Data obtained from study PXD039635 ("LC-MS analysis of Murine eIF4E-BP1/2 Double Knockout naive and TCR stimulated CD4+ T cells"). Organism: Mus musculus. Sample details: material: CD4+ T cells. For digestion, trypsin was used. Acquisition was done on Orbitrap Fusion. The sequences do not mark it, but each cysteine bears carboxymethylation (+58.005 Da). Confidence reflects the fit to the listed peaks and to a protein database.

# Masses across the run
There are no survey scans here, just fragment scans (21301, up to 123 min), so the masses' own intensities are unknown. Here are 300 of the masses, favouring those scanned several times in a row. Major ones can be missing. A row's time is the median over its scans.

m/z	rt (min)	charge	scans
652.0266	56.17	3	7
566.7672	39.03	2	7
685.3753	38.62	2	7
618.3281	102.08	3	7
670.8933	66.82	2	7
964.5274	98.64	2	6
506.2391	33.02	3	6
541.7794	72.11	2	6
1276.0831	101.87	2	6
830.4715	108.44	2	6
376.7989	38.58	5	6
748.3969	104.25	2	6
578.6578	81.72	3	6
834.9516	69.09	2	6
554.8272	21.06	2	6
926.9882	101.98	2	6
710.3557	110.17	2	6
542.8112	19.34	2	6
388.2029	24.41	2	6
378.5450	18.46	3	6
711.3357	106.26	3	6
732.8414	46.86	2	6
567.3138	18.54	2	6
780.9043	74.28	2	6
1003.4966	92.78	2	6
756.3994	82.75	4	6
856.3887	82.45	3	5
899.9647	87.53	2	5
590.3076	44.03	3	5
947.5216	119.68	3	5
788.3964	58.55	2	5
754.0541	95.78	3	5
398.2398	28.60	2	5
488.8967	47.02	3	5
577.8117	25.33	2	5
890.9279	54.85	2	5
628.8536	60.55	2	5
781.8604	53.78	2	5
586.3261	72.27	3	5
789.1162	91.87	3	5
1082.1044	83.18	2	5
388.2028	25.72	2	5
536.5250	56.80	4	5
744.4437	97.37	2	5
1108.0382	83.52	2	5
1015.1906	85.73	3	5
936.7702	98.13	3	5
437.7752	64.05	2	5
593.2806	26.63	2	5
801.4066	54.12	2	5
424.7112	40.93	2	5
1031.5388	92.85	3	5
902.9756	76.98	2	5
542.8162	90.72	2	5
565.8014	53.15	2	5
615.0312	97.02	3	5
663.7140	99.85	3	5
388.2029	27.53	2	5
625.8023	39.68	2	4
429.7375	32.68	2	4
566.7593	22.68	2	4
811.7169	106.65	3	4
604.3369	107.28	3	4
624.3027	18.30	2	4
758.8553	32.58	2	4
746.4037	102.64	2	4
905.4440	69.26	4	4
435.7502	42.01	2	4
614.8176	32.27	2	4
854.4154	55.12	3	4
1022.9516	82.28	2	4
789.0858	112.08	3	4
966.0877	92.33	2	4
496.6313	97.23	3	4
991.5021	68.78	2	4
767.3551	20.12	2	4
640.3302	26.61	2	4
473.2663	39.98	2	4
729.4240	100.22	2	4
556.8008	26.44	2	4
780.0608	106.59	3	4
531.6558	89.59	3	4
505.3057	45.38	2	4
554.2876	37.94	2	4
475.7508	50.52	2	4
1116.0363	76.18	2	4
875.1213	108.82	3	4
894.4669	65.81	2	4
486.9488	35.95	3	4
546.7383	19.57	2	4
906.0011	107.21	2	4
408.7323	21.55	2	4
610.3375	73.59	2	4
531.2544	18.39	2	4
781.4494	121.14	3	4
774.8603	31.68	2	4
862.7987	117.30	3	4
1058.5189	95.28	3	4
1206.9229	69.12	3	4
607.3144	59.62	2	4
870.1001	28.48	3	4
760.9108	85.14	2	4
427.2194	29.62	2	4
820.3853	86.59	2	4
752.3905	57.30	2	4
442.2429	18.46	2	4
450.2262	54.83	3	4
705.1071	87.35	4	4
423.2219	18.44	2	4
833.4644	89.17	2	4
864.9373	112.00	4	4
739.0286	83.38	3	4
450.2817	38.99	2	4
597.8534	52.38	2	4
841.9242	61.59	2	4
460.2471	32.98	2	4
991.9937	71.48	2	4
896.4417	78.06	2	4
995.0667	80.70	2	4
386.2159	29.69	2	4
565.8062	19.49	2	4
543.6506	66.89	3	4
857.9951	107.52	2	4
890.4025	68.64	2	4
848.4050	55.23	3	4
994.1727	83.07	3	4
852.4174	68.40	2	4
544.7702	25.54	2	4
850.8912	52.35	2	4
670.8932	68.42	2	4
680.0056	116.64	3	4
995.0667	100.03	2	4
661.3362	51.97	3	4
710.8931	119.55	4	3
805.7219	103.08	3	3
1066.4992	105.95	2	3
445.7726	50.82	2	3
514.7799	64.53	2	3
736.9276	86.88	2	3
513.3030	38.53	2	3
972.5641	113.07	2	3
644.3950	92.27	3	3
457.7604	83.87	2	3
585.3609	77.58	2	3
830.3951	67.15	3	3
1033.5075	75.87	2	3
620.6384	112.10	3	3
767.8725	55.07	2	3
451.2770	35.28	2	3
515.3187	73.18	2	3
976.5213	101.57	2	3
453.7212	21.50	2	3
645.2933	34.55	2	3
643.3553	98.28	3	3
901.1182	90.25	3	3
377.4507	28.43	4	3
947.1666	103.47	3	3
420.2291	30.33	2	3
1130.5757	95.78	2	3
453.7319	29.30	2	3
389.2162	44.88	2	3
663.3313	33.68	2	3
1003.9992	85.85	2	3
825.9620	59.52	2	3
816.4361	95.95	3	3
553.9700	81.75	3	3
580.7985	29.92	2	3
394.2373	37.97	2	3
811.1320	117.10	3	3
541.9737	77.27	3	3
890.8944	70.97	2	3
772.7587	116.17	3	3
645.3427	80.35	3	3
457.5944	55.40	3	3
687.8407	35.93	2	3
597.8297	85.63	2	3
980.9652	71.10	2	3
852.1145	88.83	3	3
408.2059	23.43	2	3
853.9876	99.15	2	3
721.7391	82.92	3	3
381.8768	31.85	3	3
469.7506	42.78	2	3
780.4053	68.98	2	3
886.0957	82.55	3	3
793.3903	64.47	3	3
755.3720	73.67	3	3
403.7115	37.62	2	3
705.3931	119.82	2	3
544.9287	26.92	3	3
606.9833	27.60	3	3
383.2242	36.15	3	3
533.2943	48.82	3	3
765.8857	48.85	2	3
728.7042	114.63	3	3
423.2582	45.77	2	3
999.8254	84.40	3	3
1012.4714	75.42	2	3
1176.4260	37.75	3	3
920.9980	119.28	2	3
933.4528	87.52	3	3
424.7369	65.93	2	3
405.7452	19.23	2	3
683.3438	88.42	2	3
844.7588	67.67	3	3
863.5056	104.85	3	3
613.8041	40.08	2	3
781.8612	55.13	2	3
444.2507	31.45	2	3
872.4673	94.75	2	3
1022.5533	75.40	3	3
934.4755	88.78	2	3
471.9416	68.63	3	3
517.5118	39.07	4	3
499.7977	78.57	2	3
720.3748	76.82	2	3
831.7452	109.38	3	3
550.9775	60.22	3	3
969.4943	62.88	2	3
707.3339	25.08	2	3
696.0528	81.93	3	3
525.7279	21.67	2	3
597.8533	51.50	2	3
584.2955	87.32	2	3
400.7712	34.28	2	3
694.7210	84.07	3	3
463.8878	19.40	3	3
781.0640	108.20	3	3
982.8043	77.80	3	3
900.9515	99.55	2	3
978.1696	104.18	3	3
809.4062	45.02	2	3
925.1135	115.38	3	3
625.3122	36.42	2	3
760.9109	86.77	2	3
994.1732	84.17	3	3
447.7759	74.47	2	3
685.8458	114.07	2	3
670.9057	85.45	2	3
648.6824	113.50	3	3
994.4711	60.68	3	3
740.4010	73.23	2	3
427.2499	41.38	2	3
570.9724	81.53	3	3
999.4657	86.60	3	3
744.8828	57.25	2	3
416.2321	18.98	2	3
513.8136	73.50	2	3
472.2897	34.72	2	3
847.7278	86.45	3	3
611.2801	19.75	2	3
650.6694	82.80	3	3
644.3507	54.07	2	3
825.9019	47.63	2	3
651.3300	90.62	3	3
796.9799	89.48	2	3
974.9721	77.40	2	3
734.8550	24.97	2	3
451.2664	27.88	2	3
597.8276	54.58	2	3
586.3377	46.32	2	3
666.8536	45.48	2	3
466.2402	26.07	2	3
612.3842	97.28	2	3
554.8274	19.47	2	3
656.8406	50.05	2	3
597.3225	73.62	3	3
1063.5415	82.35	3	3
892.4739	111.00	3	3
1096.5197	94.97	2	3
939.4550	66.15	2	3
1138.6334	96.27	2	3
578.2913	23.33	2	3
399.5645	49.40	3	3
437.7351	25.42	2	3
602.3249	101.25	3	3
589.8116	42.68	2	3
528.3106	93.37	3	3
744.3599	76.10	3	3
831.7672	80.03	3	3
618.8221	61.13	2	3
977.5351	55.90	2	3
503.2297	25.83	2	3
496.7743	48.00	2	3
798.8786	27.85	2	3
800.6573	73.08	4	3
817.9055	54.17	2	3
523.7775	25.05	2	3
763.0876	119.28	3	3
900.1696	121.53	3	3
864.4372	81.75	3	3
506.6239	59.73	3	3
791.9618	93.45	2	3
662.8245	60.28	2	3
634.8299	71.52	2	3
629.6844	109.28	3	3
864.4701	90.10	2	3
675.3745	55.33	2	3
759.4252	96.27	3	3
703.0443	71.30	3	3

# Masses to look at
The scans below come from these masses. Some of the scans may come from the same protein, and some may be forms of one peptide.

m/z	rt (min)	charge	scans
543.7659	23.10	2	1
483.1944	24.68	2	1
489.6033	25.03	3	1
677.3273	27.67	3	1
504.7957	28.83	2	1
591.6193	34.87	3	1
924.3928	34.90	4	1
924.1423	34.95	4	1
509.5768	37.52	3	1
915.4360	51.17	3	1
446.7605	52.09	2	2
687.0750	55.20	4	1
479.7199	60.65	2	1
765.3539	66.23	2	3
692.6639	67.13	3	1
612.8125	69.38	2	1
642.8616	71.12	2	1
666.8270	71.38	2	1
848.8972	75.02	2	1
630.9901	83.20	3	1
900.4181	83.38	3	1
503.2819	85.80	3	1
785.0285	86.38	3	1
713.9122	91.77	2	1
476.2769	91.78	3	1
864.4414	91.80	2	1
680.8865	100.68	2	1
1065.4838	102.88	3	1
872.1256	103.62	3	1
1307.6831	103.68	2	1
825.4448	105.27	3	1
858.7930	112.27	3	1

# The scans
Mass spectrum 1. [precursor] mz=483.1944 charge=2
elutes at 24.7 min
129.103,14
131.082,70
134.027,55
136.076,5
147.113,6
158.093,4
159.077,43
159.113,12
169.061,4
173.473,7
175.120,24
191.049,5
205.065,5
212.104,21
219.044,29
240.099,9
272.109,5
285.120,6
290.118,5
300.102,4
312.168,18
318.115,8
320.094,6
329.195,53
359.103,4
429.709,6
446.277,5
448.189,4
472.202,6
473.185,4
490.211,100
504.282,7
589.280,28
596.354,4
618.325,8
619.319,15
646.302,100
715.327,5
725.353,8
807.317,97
Assignment: SACGVCPGR
Estimated confidence: 99%
Other possibilities: none found
Protein: Large ribosomal subunit protein eL34 (Rpl34, Q9D1R9)
Peak identities:
- 131.082: a2+
- 158.093: y1-NH3+
- 159.077: b2+
- 175.120: y1+
- 191.049: int(CG-CO)
- 219.044: int(CG)
- 312.168: y3-NH3+
- 318.115: int(CGV)
- 320.094: b3+
- 329.195: y3+
- 359.103: b4-H2O+
- 472.202: y4-H2O+
- 473.185: y4-NH3+
- 490.211: y4+
- 589.280: y5+
- 646.302: y6+
- 807.317: y7+

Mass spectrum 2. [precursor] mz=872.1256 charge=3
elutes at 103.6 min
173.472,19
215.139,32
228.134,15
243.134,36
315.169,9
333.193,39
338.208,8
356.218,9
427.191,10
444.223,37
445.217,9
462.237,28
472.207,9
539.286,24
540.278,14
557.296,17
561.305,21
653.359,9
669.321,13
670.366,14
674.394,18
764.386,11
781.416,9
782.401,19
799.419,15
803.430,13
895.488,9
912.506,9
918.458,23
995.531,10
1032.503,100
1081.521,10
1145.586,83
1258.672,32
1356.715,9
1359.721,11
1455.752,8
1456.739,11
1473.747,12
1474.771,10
Assignment: ELLNSIELTQNTLINDELVEWK
Estimated confidence: 99%
Other possibilities: none found
Protein: Signal transducer and activator of transcription 1 (Stat1, P42225)
Peak identities:
- 215.139: a2+
- 228.134: int(LN)
- 243.134: b2+
- 315.169: int(LNS)
- 333.193: y2+
- 338.208: b3-H2O+
- 356.218: b3+
- 444.223: y3-H2O+
- 462.237: y3+
- 472.207: int(INDE)
- 539.286: b5-H2O+
- 557.296: b5+
- 561.305: y4+
- 653.359: b6-NH3+
- 674.394: y5+
- 781.416: b7-H2O+
- 782.401: b7-NH3+
- 799.419: b7+
- 803.430: y6+
- 895.488: b8-NH3+
- 912.506: b8+
- 918.458: y7+
- 995.531: b9-H2O+
- 1032.503: y8+
- 1145.586: y9+
- 1258.672: y10+
- 1356.715: b12+
- 1359.721: y11+
- 1455.752: y12-H2O+
- 1456.739: y12-NH3+
- 1473.747: y12+

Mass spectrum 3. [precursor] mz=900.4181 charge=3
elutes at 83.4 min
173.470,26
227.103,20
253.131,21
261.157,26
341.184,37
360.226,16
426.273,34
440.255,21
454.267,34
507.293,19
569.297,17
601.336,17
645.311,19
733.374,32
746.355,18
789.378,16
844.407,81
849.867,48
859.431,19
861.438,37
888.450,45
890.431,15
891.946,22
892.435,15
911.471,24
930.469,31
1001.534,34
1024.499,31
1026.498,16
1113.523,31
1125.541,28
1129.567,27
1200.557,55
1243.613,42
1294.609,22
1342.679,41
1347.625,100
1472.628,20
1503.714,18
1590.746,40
Assignment: SPDVGLYGVIPECGETYQSDLAEAK
Estimated confidence: 90%
Other possibilities: none found
Protein: Ras GTPase-activating-like protein IQGAP1 (Iqgap1, Q9JKF1)
Peak identities:
- 569.297: b6+
- 733.374: y7+
- 789.378: b8+
- 844.407: y8-NH3+
- 849.867: y15++
- 861.438: y8+
- 888.450: b9+
- 1001.534: b10+
- 1024.499: y9+
- 1113.523: y20-H2O++
- 1125.541: y10+
- 1200.557: y22++
- 1472.628: y13+

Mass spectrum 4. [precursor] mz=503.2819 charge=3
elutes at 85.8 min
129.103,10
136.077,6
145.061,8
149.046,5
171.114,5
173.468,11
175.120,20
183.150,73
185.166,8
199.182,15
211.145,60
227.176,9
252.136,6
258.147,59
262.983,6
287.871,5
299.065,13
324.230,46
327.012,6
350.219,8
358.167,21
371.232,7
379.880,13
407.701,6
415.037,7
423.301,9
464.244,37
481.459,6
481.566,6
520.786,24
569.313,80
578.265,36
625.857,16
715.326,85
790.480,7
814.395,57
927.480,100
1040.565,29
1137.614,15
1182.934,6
Assignment: SGILPILVHCLER
Estimated confidence: 99%
Other possibilities: none found
Protein: Importin subunit alpha-3 (Kpna4, O35343)
Peak identities:
- 145.061: b2+
- 171.114: int(GI)
- 175.120: y1+
- 183.150: int(LP-CO)
- 199.182: int(IL-CO)
- 211.145: int(LP)
- 227.176: int(IL)
- 258.147: b3+
- 324.230: int(ILP)
- 350.219: int(LVH)
- 358.167: y5++
- 371.232: b4+
- 407.701: y6++
- 423.301: int(PILV)
- 464.244: y7++
- 520.786: y8++
- 569.313: y9++
- 578.265: y4+
- 625.857: y10++
- 715.326: y5+
- 814.395: y6+
- 927.480: y7+
- 1040.565: y8+
- 1137.614: y9+

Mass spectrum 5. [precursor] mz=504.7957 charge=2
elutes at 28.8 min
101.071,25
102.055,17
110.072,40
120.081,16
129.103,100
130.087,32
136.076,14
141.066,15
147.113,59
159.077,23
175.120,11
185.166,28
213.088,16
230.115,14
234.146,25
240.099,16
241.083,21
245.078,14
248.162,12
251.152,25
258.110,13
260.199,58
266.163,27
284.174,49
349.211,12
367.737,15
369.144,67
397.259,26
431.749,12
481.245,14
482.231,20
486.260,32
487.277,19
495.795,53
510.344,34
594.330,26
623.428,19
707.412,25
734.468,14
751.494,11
Assignment: QEQLLLHK
Estimated confidence: 99%
Other possibilities: none found
Protein: Signal transducer and activator of transcription 1 (Stat1, P42225)
Peak identities:
- 101.071: a1+
- 102.055: imm. E
- 110.072: imm. H
- 129.103: y1-H2O+
- 130.087: y1-NH3+
- 147.113: y1+
- 230.115: a2+
- 240.099: b2-H2O+
- 241.083: b2-NH3+
- 251.152: int(LH)
- 258.110: b2+
- 266.163: y2-H2O+
- 284.174: y2+
- 367.737: y6-NH3++
- 369.144: b3-NH3+
- 397.259: y3+
- 431.749: b7++
- 481.245: b4-H2O+
- 482.231: b4-NH3+
- 495.795: precursor-H2O++
- 510.344: y4+
- 594.330: b5-H2O+
- 623.428: y5+
- 707.412: b6-H2O+
- 734.468: y6-NH3+
- 751.494: y6+

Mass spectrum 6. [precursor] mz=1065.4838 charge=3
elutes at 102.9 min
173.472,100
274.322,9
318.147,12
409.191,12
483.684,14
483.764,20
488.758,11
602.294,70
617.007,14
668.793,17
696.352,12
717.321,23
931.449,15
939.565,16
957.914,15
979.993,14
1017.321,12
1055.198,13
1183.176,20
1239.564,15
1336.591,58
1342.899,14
Assignment: STFFNVLTNSQASAENFPFCTIDPNESR
Estimated confidence: 60%
Other possibilities: none found
Protein: Obg-like ATPase 1 (Ola1, Q9CZ30), if the peptide is right
Peak identities:
- 318.147: b3-H2O+
- 409.191: int(FFN)
- 602.294: y5+
- 668.793: y11++
- 696.352: b6+
- 717.321: y6+
- 931.449: y8+
- 1336.591: y11+

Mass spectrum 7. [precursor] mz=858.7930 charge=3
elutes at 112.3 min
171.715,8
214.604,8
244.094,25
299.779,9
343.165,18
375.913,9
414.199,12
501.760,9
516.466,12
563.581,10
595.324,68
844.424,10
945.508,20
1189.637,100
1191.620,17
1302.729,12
Assignment: DQVAYLIQQNVIPPFCNLLTVK
Estimated confidence: 60%
Other possibilities: none found
Protein: Importin subunit alpha-3 (Kpna4, O35343), if the peptide is right
Peak identities:
- 244.094: b2+
- 343.165: b3+
- 414.199: b4+
- 595.324: y10++
- 1189.637: y10+
- 1302.729: y11+

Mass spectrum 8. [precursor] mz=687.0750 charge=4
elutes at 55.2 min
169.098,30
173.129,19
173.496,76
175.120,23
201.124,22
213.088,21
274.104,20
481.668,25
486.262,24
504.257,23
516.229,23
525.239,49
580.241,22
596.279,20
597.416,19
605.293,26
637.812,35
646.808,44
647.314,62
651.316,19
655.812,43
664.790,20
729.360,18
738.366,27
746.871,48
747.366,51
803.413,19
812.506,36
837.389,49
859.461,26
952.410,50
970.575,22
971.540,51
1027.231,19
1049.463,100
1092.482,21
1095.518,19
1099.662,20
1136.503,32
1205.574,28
Assignment: TN[Deamidated]HIGHTGYLNTVTVSPDGSLCASGGK
Estimated confidence: 60%
Other possibilities: TNHIGHTGYLN[Deamidated]TVTVSPDGSLCASGGK (15%)
Protein: Small ribosomal subunit protein RACK1 (Rack1, P68040), if the peptide is right
Peak identities (first sequence):
- 173.129: int(TV-CO)
- 201.124: int(TV)
- 213.088: int(PD)
- 504.257: b14+++
- 516.229: y11-H2O++
- 525.239: y11++
- 580.241: y6+
- 596.279: b11-H2O++
- 605.293: b11++
- 646.808: b12-H2O++
- 647.314: b12-NH3++
- 655.812: b12++
- 746.871: b14-H2O++
- 747.366: b14-NH3++
- 837.389: y9+
- 952.410: y10+
- 1049.463: y11+
- 1095.518: b10+
- 1136.503: y12+

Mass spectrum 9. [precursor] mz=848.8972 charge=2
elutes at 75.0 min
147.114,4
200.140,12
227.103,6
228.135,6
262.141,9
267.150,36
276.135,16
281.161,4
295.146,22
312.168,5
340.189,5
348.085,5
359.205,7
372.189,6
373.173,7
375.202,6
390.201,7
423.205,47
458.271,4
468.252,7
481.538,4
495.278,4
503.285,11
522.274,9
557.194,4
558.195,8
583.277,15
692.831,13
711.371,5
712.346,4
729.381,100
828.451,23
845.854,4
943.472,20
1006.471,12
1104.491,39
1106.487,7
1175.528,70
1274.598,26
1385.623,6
Assignment: FFQVACDVPELQDK
Estimated confidence: 99%
Other possibilities: none found
Protein: Ras GTPase-activating-like protein IQGAP1 (Iqgap1, Q9JKF1)
Peak identities:
- 147.114: y1+
- 200.140: int(QV-CO)
- 227.103: int(PE)
- 228.135: int(QV)
- 262.141: y2+
- 267.150: a2+
- 276.135: int(FQ)
- 295.146: b2+
- 340.189: int(PEL)
- 348.085: int(ACD)
- 372.189: y3-H2O+
- 373.173: y3-NH3+
- 375.202: int(FQV)
- 390.201: y3+
- 423.205: b3+
- 503.285: y4+
- 522.274: b4+
- 583.277: int(PELQD)
- 692.831: y12-H2O++
- 711.371: y6-H2O+
- 729.381: y6+
- 828.451: y7+
- 943.472: y8+
- 1104.491: y9+
- 1175.528: y10+
- 1274.598: y11+
- 1385.623: y12-NH3+

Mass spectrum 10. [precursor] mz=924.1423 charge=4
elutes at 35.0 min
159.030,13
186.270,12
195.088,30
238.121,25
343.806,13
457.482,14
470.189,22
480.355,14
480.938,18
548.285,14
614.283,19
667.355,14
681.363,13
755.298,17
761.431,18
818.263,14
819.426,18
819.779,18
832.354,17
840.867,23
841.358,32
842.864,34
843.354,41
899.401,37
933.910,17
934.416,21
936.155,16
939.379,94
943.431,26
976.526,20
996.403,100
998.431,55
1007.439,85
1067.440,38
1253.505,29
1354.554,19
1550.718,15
Assignment: GHTGFSSNSEHGTEAGQISEPGTATGEAGPSCSSASDK
Estimated confidence: 90%
Other possibilities: none found
Protein: Protein phosphatase 1G (Ppm1g, Q61074)
Peak identities:
- 195.088: b2+
- 470.189: y9++
- 755.298: y7+
- 832.354: y18-NH3++
- 840.867: y18++
- 842.864: b17++
- 899.401: b18++
- 933.910: b19-H2O++
- 934.416: b19-H2O++ 13C
- 939.379: y9+
- 996.403: y10+
- 998.431: b20-H2O++
- 1007.439: b20++
- 1067.440: y11+
- 1253.505: y13+
- 1354.554: y14+

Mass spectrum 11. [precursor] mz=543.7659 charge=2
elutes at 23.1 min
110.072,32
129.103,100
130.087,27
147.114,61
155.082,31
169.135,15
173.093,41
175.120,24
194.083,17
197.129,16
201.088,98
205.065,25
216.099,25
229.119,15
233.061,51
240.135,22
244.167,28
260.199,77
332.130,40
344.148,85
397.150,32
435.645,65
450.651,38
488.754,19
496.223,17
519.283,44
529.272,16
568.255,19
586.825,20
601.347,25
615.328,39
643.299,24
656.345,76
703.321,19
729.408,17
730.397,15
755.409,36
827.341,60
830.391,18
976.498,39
Assignment: ACVVHGSDLK
Estimated confidence: 99%
Other possibilities: none found
Protein: Sodium/potassium-transporting ATPase subunit alpha-1 (Atp1a1, Q8VDN2) (or a close relative)
Peak identities:
- 110.072: imm. H
- 129.103: y1-H2O+
- 130.087: y1-NH3+
- 147.114: y1+
- 205.065: a2+
- 233.061: b2+
- 260.199: y2+
- 332.130: b3+
- 397.150: int(HGSD)
- 519.283: y5+
- 568.255: b5+
- 656.345: y6+
- 755.409: y7+
- 827.341: b8+

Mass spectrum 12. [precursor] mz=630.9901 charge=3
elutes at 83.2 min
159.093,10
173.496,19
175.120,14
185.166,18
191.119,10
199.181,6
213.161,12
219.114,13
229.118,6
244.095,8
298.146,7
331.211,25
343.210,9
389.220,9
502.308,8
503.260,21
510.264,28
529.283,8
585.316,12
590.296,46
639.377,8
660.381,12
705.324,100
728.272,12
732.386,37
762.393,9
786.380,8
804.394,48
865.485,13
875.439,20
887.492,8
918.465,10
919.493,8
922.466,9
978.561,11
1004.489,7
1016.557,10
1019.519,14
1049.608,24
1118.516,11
Assignment: FALGISAINEAVDSGDVGR
Estimated confidence: 99%
Other possibilities: none found
Protein: Ras GTPase-activating-like protein IQGAP1 (Iqgap1, Q9JKF1)
Peak identities:
- 175.120: y1+
- 191.119: a2+
- 219.114: b2+
- 244.095: int(NE)
- 331.211: y3+
- 389.220: b4+
- 502.308: b5+
- 503.260: y5+
- 590.296: y6+
- 660.381: b7+
- 705.324: y7+
- 786.380: y8-H2O+
- 804.394: y8+
- 875.439: y9+
- 887.492: b9+
- 1004.489: y10+
- 1016.557: b10+
- 1118.516: y11+

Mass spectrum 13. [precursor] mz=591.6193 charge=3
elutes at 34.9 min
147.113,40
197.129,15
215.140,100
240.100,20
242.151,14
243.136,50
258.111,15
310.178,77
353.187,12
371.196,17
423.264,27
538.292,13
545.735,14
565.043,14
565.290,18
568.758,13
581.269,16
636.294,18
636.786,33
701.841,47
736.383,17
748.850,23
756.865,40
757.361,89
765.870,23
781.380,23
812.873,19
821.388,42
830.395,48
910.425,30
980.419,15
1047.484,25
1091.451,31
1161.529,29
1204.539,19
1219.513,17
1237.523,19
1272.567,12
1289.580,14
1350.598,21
Assignment: IEQLQNHENEDIYK
Estimated confidence: 99%
Other possibilities: none found
Protein: Importin subunit alpha-3 (Kpna4, O35343)
Peak identities:
- 147.113: y1+
- 215.140: a2+
- 240.100: int(EQ-H2O)
- 242.151: int(QL)
- 243.136: b2+
- 258.111: int(EQ)
- 310.178: y2+
- 353.187: b3-H2O+
- 371.196: b3+
- 423.264: y3+
- 538.292: y4+
- 581.269: y9++
- 636.294: y10-H2O++
- 636.786: y10-NH3++
- 701.841: y11++
- 756.865: y12-H2O++
- 757.361: y12-NH3++
- 765.870: y12++
- 781.380: y6+
- 821.388: y13-H2O++
- 830.395: y13++
- 910.425: y7+
- 1047.484: y8+
- 1161.529: y9+
- 1272.567: y10-NH3+
- 1289.580: y10+
- 1350.598: b11+

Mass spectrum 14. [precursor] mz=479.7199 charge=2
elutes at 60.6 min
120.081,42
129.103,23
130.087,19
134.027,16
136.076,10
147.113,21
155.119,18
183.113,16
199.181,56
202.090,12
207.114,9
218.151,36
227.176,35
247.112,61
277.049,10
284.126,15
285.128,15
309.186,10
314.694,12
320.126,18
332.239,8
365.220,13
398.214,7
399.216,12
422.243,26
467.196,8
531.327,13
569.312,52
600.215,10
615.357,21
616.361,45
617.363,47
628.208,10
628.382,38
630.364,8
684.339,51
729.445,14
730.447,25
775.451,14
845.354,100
Assignment: ICDFGFAK
Estimated confidence: 98%
Other possibilities: none found
Protein: Ribosomal protein S6 kinase alpha-3 (Rps6ka3, P18654) (or a close relative)
Peak identities:
- 120.081: imm. F
- 129.103: y1-H2O+
- 130.087: y1-NH3+
- 147.113: y1+
- 218.151: y2+
- 247.112: a2+
- 277.049: int(CD)
- 320.126: int(DFG)
- 365.220: y3+
- 422.243: y4+
- 467.196: int(DFGF)
- 569.312: y5+
- 684.339: y6+
- 845.354: y7+

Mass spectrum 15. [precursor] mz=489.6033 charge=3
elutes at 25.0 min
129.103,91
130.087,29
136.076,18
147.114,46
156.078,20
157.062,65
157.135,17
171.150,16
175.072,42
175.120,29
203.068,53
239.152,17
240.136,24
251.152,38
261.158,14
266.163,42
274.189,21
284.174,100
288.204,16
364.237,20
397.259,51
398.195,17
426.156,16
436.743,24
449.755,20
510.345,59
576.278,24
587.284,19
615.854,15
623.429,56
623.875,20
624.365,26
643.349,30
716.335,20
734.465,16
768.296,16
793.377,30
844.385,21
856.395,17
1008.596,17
Compared with scan 5, this peptide measures about 458.21 Da heavier. Recurring here: scan 5's y1+, y2+, y3+, y4+ and y5+. Moved by the same mass: that scan's b2+ to 716.335 (b6+ here).
Assignment: SDQKQEQLLLHK
Estimated confidence: 99%
Other possibilities: none found
Protein: Signal transducer and activator of transcription 1 (Stat1, P42225)
Peak identities:
- 129.103: y1-H2O+
- 130.087: y1-NH3+
- 147.114: y1+
- 175.072: a2+
- 203.068: b2+
- 251.152: int(LH)
- 266.163: y2-H2O+
- 284.174: y2+
- 364.237: int(LLH)
- 397.259: y3+
- 510.345: y4+
- 587.284: b5+
- 623.429: y5+
- 623.875: y10-H2O++
- 624.365: y10-NH3++
- 716.335: b6+
- 734.465: y6-NH3+
- 844.385: b7+
- 1008.596: y8+

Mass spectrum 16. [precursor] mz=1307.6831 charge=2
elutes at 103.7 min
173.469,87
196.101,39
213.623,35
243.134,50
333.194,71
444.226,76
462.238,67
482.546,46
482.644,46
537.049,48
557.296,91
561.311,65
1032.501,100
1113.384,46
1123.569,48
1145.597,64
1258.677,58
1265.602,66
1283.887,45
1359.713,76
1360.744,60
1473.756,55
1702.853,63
The same neutral mass as scan 2, at another charge and at about the same time. The peaks in common include scan 2's y2+, y3+, y4+, y8+, y9+, y10+, y11+ and y12+.
Assignment: ELLNSIELTQNTLINDELVEWK
Estimated confidence: 99%
Other possibilities: none found
Protein: Signal transducer and activator of transcription 1 (Stat1, P42225)
Peak identities:
- 243.134: b2+
- 333.194: y2+
- 444.226: y3-H2O+
- 462.238: y3+
- 557.296: b5+
- 561.311: y4+
- 1032.501: y8+
- 1145.597: y9+
- 1258.677: y10+
- 1359.713: y11+
- 1473.756: y12+
- 1702.853: y14+

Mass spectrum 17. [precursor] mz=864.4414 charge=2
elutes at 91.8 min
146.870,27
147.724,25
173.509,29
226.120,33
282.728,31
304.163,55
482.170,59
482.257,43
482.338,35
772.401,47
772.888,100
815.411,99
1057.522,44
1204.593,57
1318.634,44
Assignment: LAPQNFELPWLDER
Estimated confidence: 90%
Other possibilities: none found
Protein: Male-specific lethal 1 homolog (Msl1, Q6PDM1)
Peak identities:
- 226.120: int(PQ)
- 304.163: y2+
- 815.411: y6+
- 1057.522: y8+
- 1204.593: y9+
- 1318.634: y10+

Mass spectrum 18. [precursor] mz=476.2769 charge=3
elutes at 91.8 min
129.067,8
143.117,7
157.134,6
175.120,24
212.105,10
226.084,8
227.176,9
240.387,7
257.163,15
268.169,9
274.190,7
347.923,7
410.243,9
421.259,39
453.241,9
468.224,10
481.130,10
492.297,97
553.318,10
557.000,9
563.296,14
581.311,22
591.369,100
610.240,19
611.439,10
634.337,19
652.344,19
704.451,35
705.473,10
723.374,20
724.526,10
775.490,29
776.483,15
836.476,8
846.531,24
Assignment: AGAGGPGLAALVAFVR
Estimated confidence: 99%
Other possibilities: none found
Protein: Methylthioribose-1-phosphate isomerase (Mri1, Q9CQT1)
Peak identities:
- 129.067: b2+
- 175.120: y1+
- 212.105: int(GGP)
- 257.163: y2-NH3+
- 268.169: int(PGL)
- 274.190: y2+
- 410.243: int(PGLAA)
- 421.259: y3+
- 468.224: b7+
- 492.297: y4+
- 553.318: a8+
- 563.296: b8-H2O+
- 581.311: b8+
- 591.369: y5+
- 634.337: b9-H2O+
- 652.344: b9+
- 704.451: y6+
- 723.374: b10+
- 775.490: y7+
- 836.476: b11+
- 846.531: y8+

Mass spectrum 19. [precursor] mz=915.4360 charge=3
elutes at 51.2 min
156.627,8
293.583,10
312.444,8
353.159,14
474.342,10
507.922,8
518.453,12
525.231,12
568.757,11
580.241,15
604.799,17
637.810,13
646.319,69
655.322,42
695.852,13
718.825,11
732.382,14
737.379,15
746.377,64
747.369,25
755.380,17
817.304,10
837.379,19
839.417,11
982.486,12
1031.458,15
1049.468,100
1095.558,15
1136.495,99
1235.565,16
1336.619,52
Assignment: TNHIGHTGYLNTVTVSPDGSLCASGGK
Estimated confidence: 90%
Other possibilities: none found
Protein: Small ribosomal subunit protein RACK1 (Rack1, P68040)
Peak identities:
- 353.159: b3+
- 525.231: y11++
- 568.757: y12++
- 580.241: y6+
- 604.799: b11++
- 646.319: b12-H2O++
- 655.322: b12++
- 695.852: b13-H2O++
- 746.377: b14-H2O++
- 755.380: b14++
- 837.379: y9+
- 839.417: b16-H2O++
- 1031.458: y11-H2O+
- 1049.468: y11+
- 1136.495: y12+
- 1235.565: y13+
- 1336.619: y14+

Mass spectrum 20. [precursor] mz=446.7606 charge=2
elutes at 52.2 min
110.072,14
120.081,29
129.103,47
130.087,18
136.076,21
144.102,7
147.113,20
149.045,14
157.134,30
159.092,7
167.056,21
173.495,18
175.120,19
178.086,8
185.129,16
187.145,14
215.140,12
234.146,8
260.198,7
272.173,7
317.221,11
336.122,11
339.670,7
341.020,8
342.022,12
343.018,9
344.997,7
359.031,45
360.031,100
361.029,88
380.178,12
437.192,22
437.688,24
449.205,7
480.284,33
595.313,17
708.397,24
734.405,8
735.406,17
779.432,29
Assignment: LAIDYGIK
Estimated confidence: 65%
Other possibilities: LALDYGIK (30%)
Protein: Ras-related protein Rab-8B (Rab8b, P61028) (or a close relative)
Peak identities (first sequence):
- 129.103: y1-H2O+
- 130.087: y1-NH3+
- 136.076: imm. Y
- 147.113: y1+
- 157.134: a2+
- 185.129: b2+
- 260.198: y2+
- 317.221: y3+
- 336.122: int(DYG)
- 449.205: int(IDYG)
- 480.284: y4+
- 595.313: y5+
- 708.397: y6+
- 779.432: y7+

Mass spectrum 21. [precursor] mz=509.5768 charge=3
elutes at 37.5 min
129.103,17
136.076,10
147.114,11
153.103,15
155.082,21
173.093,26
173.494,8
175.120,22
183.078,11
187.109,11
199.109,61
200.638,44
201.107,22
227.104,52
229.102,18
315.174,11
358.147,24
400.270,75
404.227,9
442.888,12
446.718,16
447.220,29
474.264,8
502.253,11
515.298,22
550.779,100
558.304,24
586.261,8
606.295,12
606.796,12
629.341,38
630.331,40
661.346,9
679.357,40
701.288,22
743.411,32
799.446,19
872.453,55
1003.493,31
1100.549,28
Assignment: EAPEPMELDDPKR
Estimated confidence: 99%
Other possibilities: none found
Protein: Signal transducer and activator of transcription 1 (Stat1, P42225)
Peak identities:
- 173.093: a2+
- 175.120: y1+
- 183.078: b2-H2O+
- 199.109: int(PE-CO)
- 200.638: y3++
- 201.107: int(PM-CO)
- 227.104: int(PE)
- 229.102: int(PM)
- 358.147: int(EPM)
- 400.270: y3+
- 442.888: y11+++
- 502.253: y8++
- 515.298: y4+
- 550.779: y9++
- 586.261: int(PMELD)
- 606.295: y10-H2O++
- 606.796: y10-H2O++ 13C
- 630.331: y5+
- 701.288: int(PMELDD)
- 743.411: y6+
- 872.453: y7+
- 1003.493: y8+
- 1100.549: y9+

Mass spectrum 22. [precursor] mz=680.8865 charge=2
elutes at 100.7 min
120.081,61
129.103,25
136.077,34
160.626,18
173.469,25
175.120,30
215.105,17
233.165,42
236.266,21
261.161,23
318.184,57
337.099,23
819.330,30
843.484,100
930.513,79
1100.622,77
Assignment: LFGLSPCLLALR
Estimated confidence: 90%
Other possibilities: none found
Protein: rRNA methyltransferase 1, mitochondrial (Mrm1, Q99J25)
Peak identities:
- 120.081: imm. F
- 175.120: y1+
- 233.165: a2+
- 261.161: b2+
- 318.184: b3+
- 843.484: y7+
- 930.513: y8+
- 1100.622: y10+

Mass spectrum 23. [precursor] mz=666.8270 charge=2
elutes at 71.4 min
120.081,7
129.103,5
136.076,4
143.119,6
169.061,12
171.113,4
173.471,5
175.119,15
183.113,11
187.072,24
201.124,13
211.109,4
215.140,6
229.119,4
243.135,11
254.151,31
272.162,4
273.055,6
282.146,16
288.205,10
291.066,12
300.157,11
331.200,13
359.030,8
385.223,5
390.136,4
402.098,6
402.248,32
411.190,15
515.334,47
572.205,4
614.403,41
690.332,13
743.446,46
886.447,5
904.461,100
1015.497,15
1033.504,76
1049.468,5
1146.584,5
Assignment: EGIECEVINLR
Estimated confidence: 99%
Other possibilities: none found
Protein: Pyruvate dehydrogenase E1 component subunit beta, mitochondrial (Pdhb, Q9D051)
Peak identities:
- 143.119: int(GI-CO)
- 169.061: b2-H2O+
- 171.113: int(GI)
- 175.119: y1+
- 187.072: b2+
- 201.124: int(EV-CO)
- 211.109: int(EV-H2O)
- 215.140: int(IE-CO)
- 229.119: int(EV)
- 243.135: int(IE)
- 272.162: a3+
- 273.055: int(EC-H2O)
- 282.146: b3-H2O+
- 288.205: y2+
- 291.066: int(EC)
- 300.157: b3+
- 385.223: y3-NH3+
- 390.136: int(CEV)
- 402.248: y3+
- 411.190: b4-H2O+
- 515.334: y4+
- 572.205: b5-H2O+
- 614.403: y5+
- 743.446: y6+
- 886.447: y7-H2O+
- 904.461: y7+
- 1015.497: y8-H2O+
- 1033.504: y8+
- 1146.584: y9+

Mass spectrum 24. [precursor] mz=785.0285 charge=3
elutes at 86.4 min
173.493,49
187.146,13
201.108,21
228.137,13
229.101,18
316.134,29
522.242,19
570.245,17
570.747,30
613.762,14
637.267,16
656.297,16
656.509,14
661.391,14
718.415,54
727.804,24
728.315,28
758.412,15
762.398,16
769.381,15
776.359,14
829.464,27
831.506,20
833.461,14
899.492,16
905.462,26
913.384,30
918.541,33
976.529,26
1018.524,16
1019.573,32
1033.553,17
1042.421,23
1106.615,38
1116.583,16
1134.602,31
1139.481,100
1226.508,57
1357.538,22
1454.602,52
Assignment: LQTTDNLLPMSPEEFDEMSR
Estimated confidence: 90%
Other possibilities: none found
Protein: Signal transducer and activator of transcription 1 (Stat1, P42225)
Peak identities:
- 201.108: int(PM-CO)
- 228.137: int(NL)
- 229.101: int(PM)
- 316.134: int(PMS)
- 522.242: y4+
- 570.245: y9++
- 613.762: y10++
- 637.267: y5+
- 656.297: b6-NH3+
- 727.804: y12++
- 769.381: b7-NH3+
- 899.492: b8+
- 913.384: y7+
- 1042.421: y8+
- 1139.481: y9+
- 1226.508: y10+
- 1357.538: y11+
- 1454.602: y12+

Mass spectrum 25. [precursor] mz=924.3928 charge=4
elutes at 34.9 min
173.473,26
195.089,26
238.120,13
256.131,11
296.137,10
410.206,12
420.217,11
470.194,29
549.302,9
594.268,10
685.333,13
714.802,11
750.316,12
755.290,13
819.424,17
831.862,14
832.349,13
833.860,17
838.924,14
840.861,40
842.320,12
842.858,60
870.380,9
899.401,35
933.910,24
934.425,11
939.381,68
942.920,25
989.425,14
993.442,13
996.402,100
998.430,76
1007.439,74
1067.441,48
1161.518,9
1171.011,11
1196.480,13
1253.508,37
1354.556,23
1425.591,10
Assignment: GHTGFSSNSEHGTEAGQISEPGTATGEAGPSCSSASDK with an M+1 precursor
Estimated confidence: 90%
Other possibilities: none found
Protein: Protein phosphatase 1G (Ppm1g, Q61074)
Peak identities:
- 195.089: b2+
- 238.120: int(PGT-H2O)
- 256.131: int(PGT)
- 296.137: b3+
- 420.217: y4+
- 470.194: y9++
- 714.802: b14++
- 750.316: b15++
- 755.290: y7+
- 831.862: y18-H2O++
- 832.349: y18-NH3++
- 833.860: b17-H2O++
- 840.861: y18++
- 842.320: y8+
- 842.858: b17++
- 899.401: b18++
- 933.910: b19-H2O++
- 939.381: y9+
- 942.920: b19++
- 996.402: y10+
- 998.430: b20-H2O++
- 1007.439: b20++
- 1067.441: y11+
- 1161.518: b24-H2O++
- 1196.480: y12+
- 1253.508: y13+
- 1354.556: y14+
- 1425.591: y15+

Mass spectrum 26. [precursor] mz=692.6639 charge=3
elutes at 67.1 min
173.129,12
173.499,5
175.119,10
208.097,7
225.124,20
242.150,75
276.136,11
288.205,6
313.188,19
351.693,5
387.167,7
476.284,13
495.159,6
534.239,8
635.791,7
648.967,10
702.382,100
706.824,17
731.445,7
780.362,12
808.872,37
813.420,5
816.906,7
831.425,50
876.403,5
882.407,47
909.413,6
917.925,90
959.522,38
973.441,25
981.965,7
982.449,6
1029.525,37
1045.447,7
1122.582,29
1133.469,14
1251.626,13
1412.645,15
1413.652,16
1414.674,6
Assignment: LQAFGFCEYKEPESTLR
Estimated confidence: 99%
Other possibilities: none found
Protein: RNA-binding protein 25 (Rbm25, B2RY56)
Peak identities:
- 175.119: y1+
- 225.124: b2-NH3+
- 242.150: b2+
- 276.136: int(AFG)
- 288.205: y2+
- 313.188: b3+
- 351.693: y6++
- 476.284: y4+
- 495.159: int(GFCE)
- 702.382: y6+
- 706.824: y11++
- 780.362: y12++
- 808.872: y13++
- 813.420: y7-H2O+
- 831.425: y7+
- 882.407: y14++
- 909.413: y15-NH3++
- 917.925: y15++
- 959.522: y8+
- 973.441: y16-NH3++
- 981.965: y16++
- 1122.582: y9+
- 1251.626: y10+
- 1412.645: y11+
- 1413.652: y11+ 13C

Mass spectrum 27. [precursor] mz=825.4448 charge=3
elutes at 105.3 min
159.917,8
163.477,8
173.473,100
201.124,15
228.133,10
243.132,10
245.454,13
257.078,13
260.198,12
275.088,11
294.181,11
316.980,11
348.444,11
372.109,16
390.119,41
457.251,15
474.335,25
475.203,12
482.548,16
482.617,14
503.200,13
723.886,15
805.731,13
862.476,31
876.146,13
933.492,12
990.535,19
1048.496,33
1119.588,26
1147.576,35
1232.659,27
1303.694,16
Assignment: VNTSSALANISLALEQGCAVTLLK
Estimated confidence: 90%
Other possibilities: none found
Protein: Ras GTPase-activating-like protein IQGAP1 (Iqgap1, Q9JKF1)
Peak identities:
- 260.198: y2+
- 474.335: y4+
- 862.476: y8+
- 990.535: y9+
- 1119.588: y10+
- 1232.659: y11+
- 1303.694: y12+

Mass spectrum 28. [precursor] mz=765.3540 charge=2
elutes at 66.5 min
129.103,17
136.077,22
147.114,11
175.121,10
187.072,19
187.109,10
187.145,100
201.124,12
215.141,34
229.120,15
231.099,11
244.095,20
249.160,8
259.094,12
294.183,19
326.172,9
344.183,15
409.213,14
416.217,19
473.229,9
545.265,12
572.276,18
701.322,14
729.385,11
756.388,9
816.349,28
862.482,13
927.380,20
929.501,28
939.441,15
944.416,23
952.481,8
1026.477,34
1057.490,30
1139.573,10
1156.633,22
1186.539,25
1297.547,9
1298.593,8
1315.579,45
Assignment: TLEELQDEYDFK
Estimated confidence: 99%
Other possibilities: none found
Protein: Signal transducer and activator of transcription 1 (Stat1, P42225)
Peak identities:
- 129.103: y1-H2O+
- 136.077: imm. Y
- 147.114: y1+
- 187.145: a2+
- 215.141: b2+
- 231.099: int(EE-CO)
- 244.095: int(QD)
- 259.094: int(EE)
- 294.183: y2+
- 326.172: b3-H2O+
- 344.183: b3+
- 409.213: y3+
- 473.229: b4+
- 572.276: y4+
- 701.322: y5+
- 816.349: y6+
- 927.380: y7-NH3+
- 944.416: y7+
- 1057.490: y8+
- 1186.539: y9+
- 1315.579: y10+

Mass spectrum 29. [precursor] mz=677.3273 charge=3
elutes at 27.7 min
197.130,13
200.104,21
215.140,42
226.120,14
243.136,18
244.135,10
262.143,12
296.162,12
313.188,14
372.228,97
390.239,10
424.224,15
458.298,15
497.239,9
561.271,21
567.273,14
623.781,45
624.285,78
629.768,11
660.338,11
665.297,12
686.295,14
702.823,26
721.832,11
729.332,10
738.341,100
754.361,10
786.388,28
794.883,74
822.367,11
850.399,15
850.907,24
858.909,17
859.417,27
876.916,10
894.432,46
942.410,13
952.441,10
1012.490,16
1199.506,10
Assignment: ELAQIAGRPTEDEDDKDK
Estimated confidence: 90%
Other possibilities: none found
Protein: Protein phosphatase 1G (Ppm1g, Q61074)
Peak identities:
- 200.104: int(AQ)
- 215.140: a2+
- 243.136: b2+
- 262.143: y2+
- 296.162: b3-H2O+
- 313.188: int(LAQ)
- 372.228: y3-H2O+
- 390.239: y3+
- 424.224: b4-H2O+
- 702.823: y12++
- 729.332: y13-H2O++
- 738.341: y13++
- 754.361: b14-H2O++
- 794.883: y14++
- 850.399: y15-NH3++
- 850.907: y15-NH3++ 13C
- 858.909: y15++
- 859.417: y15++ 13C
- 894.432: y16++

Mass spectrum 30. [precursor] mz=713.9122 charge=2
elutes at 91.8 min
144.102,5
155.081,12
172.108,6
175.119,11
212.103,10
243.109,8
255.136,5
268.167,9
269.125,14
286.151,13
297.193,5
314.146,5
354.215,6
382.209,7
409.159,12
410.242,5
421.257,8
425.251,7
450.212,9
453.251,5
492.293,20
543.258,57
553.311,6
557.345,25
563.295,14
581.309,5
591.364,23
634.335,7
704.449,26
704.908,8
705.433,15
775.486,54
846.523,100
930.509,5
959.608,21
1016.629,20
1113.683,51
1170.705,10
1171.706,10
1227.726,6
Same neutral mass as scan 18, in a different charge state and at about the same time. Shared peaks include that scan's b8+, y1+, y3+, y4+, y5+, y6+, y7+ and y8+.
Assignment: AGAGGPGLAALVAFVR
Estimated confidence: 99%
Other possibilities: none found
Protein: Methylthioribose-1-phosphate isomerase (Mri1, Q9CQT1)
Peak identities:
- 155.081: int(GP)
- 172.108: a3+
- 175.119: y1+
- 212.103: int(GGP)
- 243.109: int(GAGG)
- 268.167: int(PGL)
- 269.125: int(GGPG)
- 286.151: a5+
- 314.146: b5+
- 410.242: int(PGLAA)
- 421.257: y3+
- 450.212: b7-H2O+
- 492.293: y4+
- 553.311: a8+
- 557.345: y11++
- 563.295: b8-H2O+
- 581.309: b8+
- 591.364: y5+
- 634.335: b9-H2O+
- 704.449: y6+
- 704.908: precursor-H2O++
- 775.486: y7+
- 846.523: y8+
- 959.608: y9+
- 1016.629: y10+
- 1113.683: y11+
- 1170.705: y12+
- 1171.706: y12+ 13C
- 1227.726: y13+

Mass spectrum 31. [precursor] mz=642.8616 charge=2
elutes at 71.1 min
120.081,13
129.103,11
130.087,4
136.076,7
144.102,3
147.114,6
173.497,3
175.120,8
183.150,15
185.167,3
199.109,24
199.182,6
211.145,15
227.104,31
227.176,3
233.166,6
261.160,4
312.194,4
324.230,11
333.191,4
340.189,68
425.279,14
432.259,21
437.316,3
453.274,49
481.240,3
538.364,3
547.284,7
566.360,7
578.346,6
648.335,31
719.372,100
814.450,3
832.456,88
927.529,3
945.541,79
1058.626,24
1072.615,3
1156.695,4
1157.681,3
Assignment: EPLIISKDDVR
Estimated confidence: 99%
Other possibilities: none found
Protein: Cadherin-9 (Cdh9, P70407)
Peak identities:
- 175.120: y1+
- 183.150: int(PL-CO)
- 199.109: a2+
- 199.182: int(LI-CO)
- 211.145: int(PL)
- 227.104: b2+
- 227.176: int(LI)
- 312.194: a3+
- 324.230: int(PLI)
- 340.189: b3+
- 425.279: a4+
- 437.316: int(PLII)
- 453.274: b4+
- 538.364: a5+
- 566.360: b5+
- 578.346: y10++
- 719.372: y6+
- 814.450: y7-H2O+
- 832.456: y7+
- 927.529: y8-H2O+
- 945.541: y8+
- 1058.626: y9+

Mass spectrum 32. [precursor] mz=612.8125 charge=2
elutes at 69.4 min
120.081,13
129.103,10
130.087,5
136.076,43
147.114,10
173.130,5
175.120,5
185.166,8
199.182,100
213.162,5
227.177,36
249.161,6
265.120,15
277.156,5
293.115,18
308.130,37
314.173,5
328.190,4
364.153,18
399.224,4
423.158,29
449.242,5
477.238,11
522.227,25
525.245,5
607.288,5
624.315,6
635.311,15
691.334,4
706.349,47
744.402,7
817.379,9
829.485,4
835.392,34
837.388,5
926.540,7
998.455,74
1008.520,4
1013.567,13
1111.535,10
Assignment: LLYEALVDCK
Estimated confidence: 99%
Other possibilities: none found
Protein: Eukaryotic translation initiation factor 3 subunit M (Eif3m, Q99JX4)
Peak identities:
- 129.103: y1-H2O+
- 130.087: y1-NH3+
- 136.076: imm. Y
- 147.114: y1+
- 185.166: int(LV-CO)
- 199.182: a2+
- 213.162: int(LV)
- 227.177: b2+
- 249.161: int(LY-CO)
- 265.120: int(YE-CO)
- 277.156: int(LY)
- 293.115: int(YE)
- 308.130: y2+
- 314.173: int(EAL)
- 328.190: int(LVD)
- 364.153: int(YEA)
- 399.224: int(ALVD)
- 423.158: y3+
- 477.238: int(LYEA)
- 522.227: y4+
- 635.311: y5+
- 706.349: y6+
- 817.379: y7-H2O+
- 835.392: y7+
- 998.455: y8+
- 1111.535: y9+

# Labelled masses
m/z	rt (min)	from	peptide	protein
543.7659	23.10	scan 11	ACVVHGSDLK	Atp1a1 (or a close relative)
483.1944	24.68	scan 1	SACGVCPGR	Rpl34
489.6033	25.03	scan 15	SDQKQEQLLLHK	Stat1
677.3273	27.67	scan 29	ELAQIAGRPTEDEDDKDK	Ppm1g
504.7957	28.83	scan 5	QEQLLLHK	Stat1
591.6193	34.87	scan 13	IEQLQNHENEDIYK	Kpna4
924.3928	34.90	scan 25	GHTGFSSNSEHGTEAGQISEPGTATGEAGPSCSSASDK with an M+1 precursor	Ppm1g
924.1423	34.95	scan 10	GHTGFSSNSEHGTEAGQISEPGTATGEAGPSCSSASDK	Ppm1g
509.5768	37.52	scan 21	EAPEPMELDDPKR	Stat1
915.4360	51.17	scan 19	TNHIGHTGYLNTVTVSPDGSLCASGGK	Rack1
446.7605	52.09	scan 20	LAIDYGIK (I or L uncertain)	Rab8b (or a close relative)
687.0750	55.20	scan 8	TN[Deamidated]HIGHTGYLNTVTVSPDGSLCASGGK (uncertain)	Rack1, if the peptide is right
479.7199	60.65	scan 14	ICDFGFAK	Rps6ka3 (or a close relative)
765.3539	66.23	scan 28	TLEELQDEYDFK	Stat1
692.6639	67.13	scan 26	LQAFGFCEYKEPESTLR	Rbm25
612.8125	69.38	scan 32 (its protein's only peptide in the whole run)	LLYEALVDCK	Eif3m (rests on one peptide)
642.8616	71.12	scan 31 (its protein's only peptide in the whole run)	EPLIISKDDVR	Cdh9 (rests on one peptide)
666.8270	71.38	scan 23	EGIECEVINLR	Pdhb
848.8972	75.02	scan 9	FFQVACDVPELQDK	Iqgap1
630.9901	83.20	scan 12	FALGISAINEAVDSGDVGR	Iqgap1
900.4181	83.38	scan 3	SPDVGLYGVIPECGETYQSDLAEAK	Iqgap1
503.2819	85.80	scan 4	SGILPILVHCLER	Kpna4
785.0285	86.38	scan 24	LQTTDNLLPMSPEEFDEMSR	Stat1
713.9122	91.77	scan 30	AGAGGPGLAALVAFVR	Mri1
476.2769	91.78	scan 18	AGAGGPGLAALVAFVR	Mri1
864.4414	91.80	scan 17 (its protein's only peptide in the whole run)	LAPQNFELPWLDER	Msl1 (rests on one peptide)
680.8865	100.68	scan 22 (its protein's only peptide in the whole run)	LFGLSPCLLALR	Mrm1 (rests on one peptide)
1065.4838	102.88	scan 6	STFFNVLTNSQASAENFPFCTIDPNESR (uncertain)	Ola1, if the peptide is right
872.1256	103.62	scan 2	ELLNSIELTQNTLINDELVEWK	Stat1
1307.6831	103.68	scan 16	ELLNSIELTQNTLINDELVEWK	Stat1
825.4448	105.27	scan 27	VNTSSALANISLALEQGCAVTLLK	Iqgap1
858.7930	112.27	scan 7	DQVAYLIQQNVIPPFCNLLTVK (uncertain)	Kpna4, if the peptide is right

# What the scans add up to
- Scans 2, 5, 15, 16, 21, 24 and 28: 6 peptides of Signal transducer and activator of transcription 1 (Stat1, P42225). These scans cover residues 162-173, 190-201, 219-240, 686-698 and 717-736 of its 749 residues.
- Scans 3, 9, 12 and 27: 4 peptides of Ras GTPase-activating-like protein IQGAP1 (Iqgap1, Q9JKF1). These scans cover residues 303-326, 623-641, 648-672 and 1265-1278 of its 1657 residues.
- Scans 4 and 13: 2 peptides of Importin subunit alpha-3 (Kpna4, O35343). These scans cover residues 113-125 and 462-475 of its 521 residues. Scan 7 may belong here too.
- Scans 10, 25 and 29: 2 peptides of Protein phosphatase 1G (Ppm1g, Q61074). These scans cover residues 113-130 and 210-247 of its 542 residues.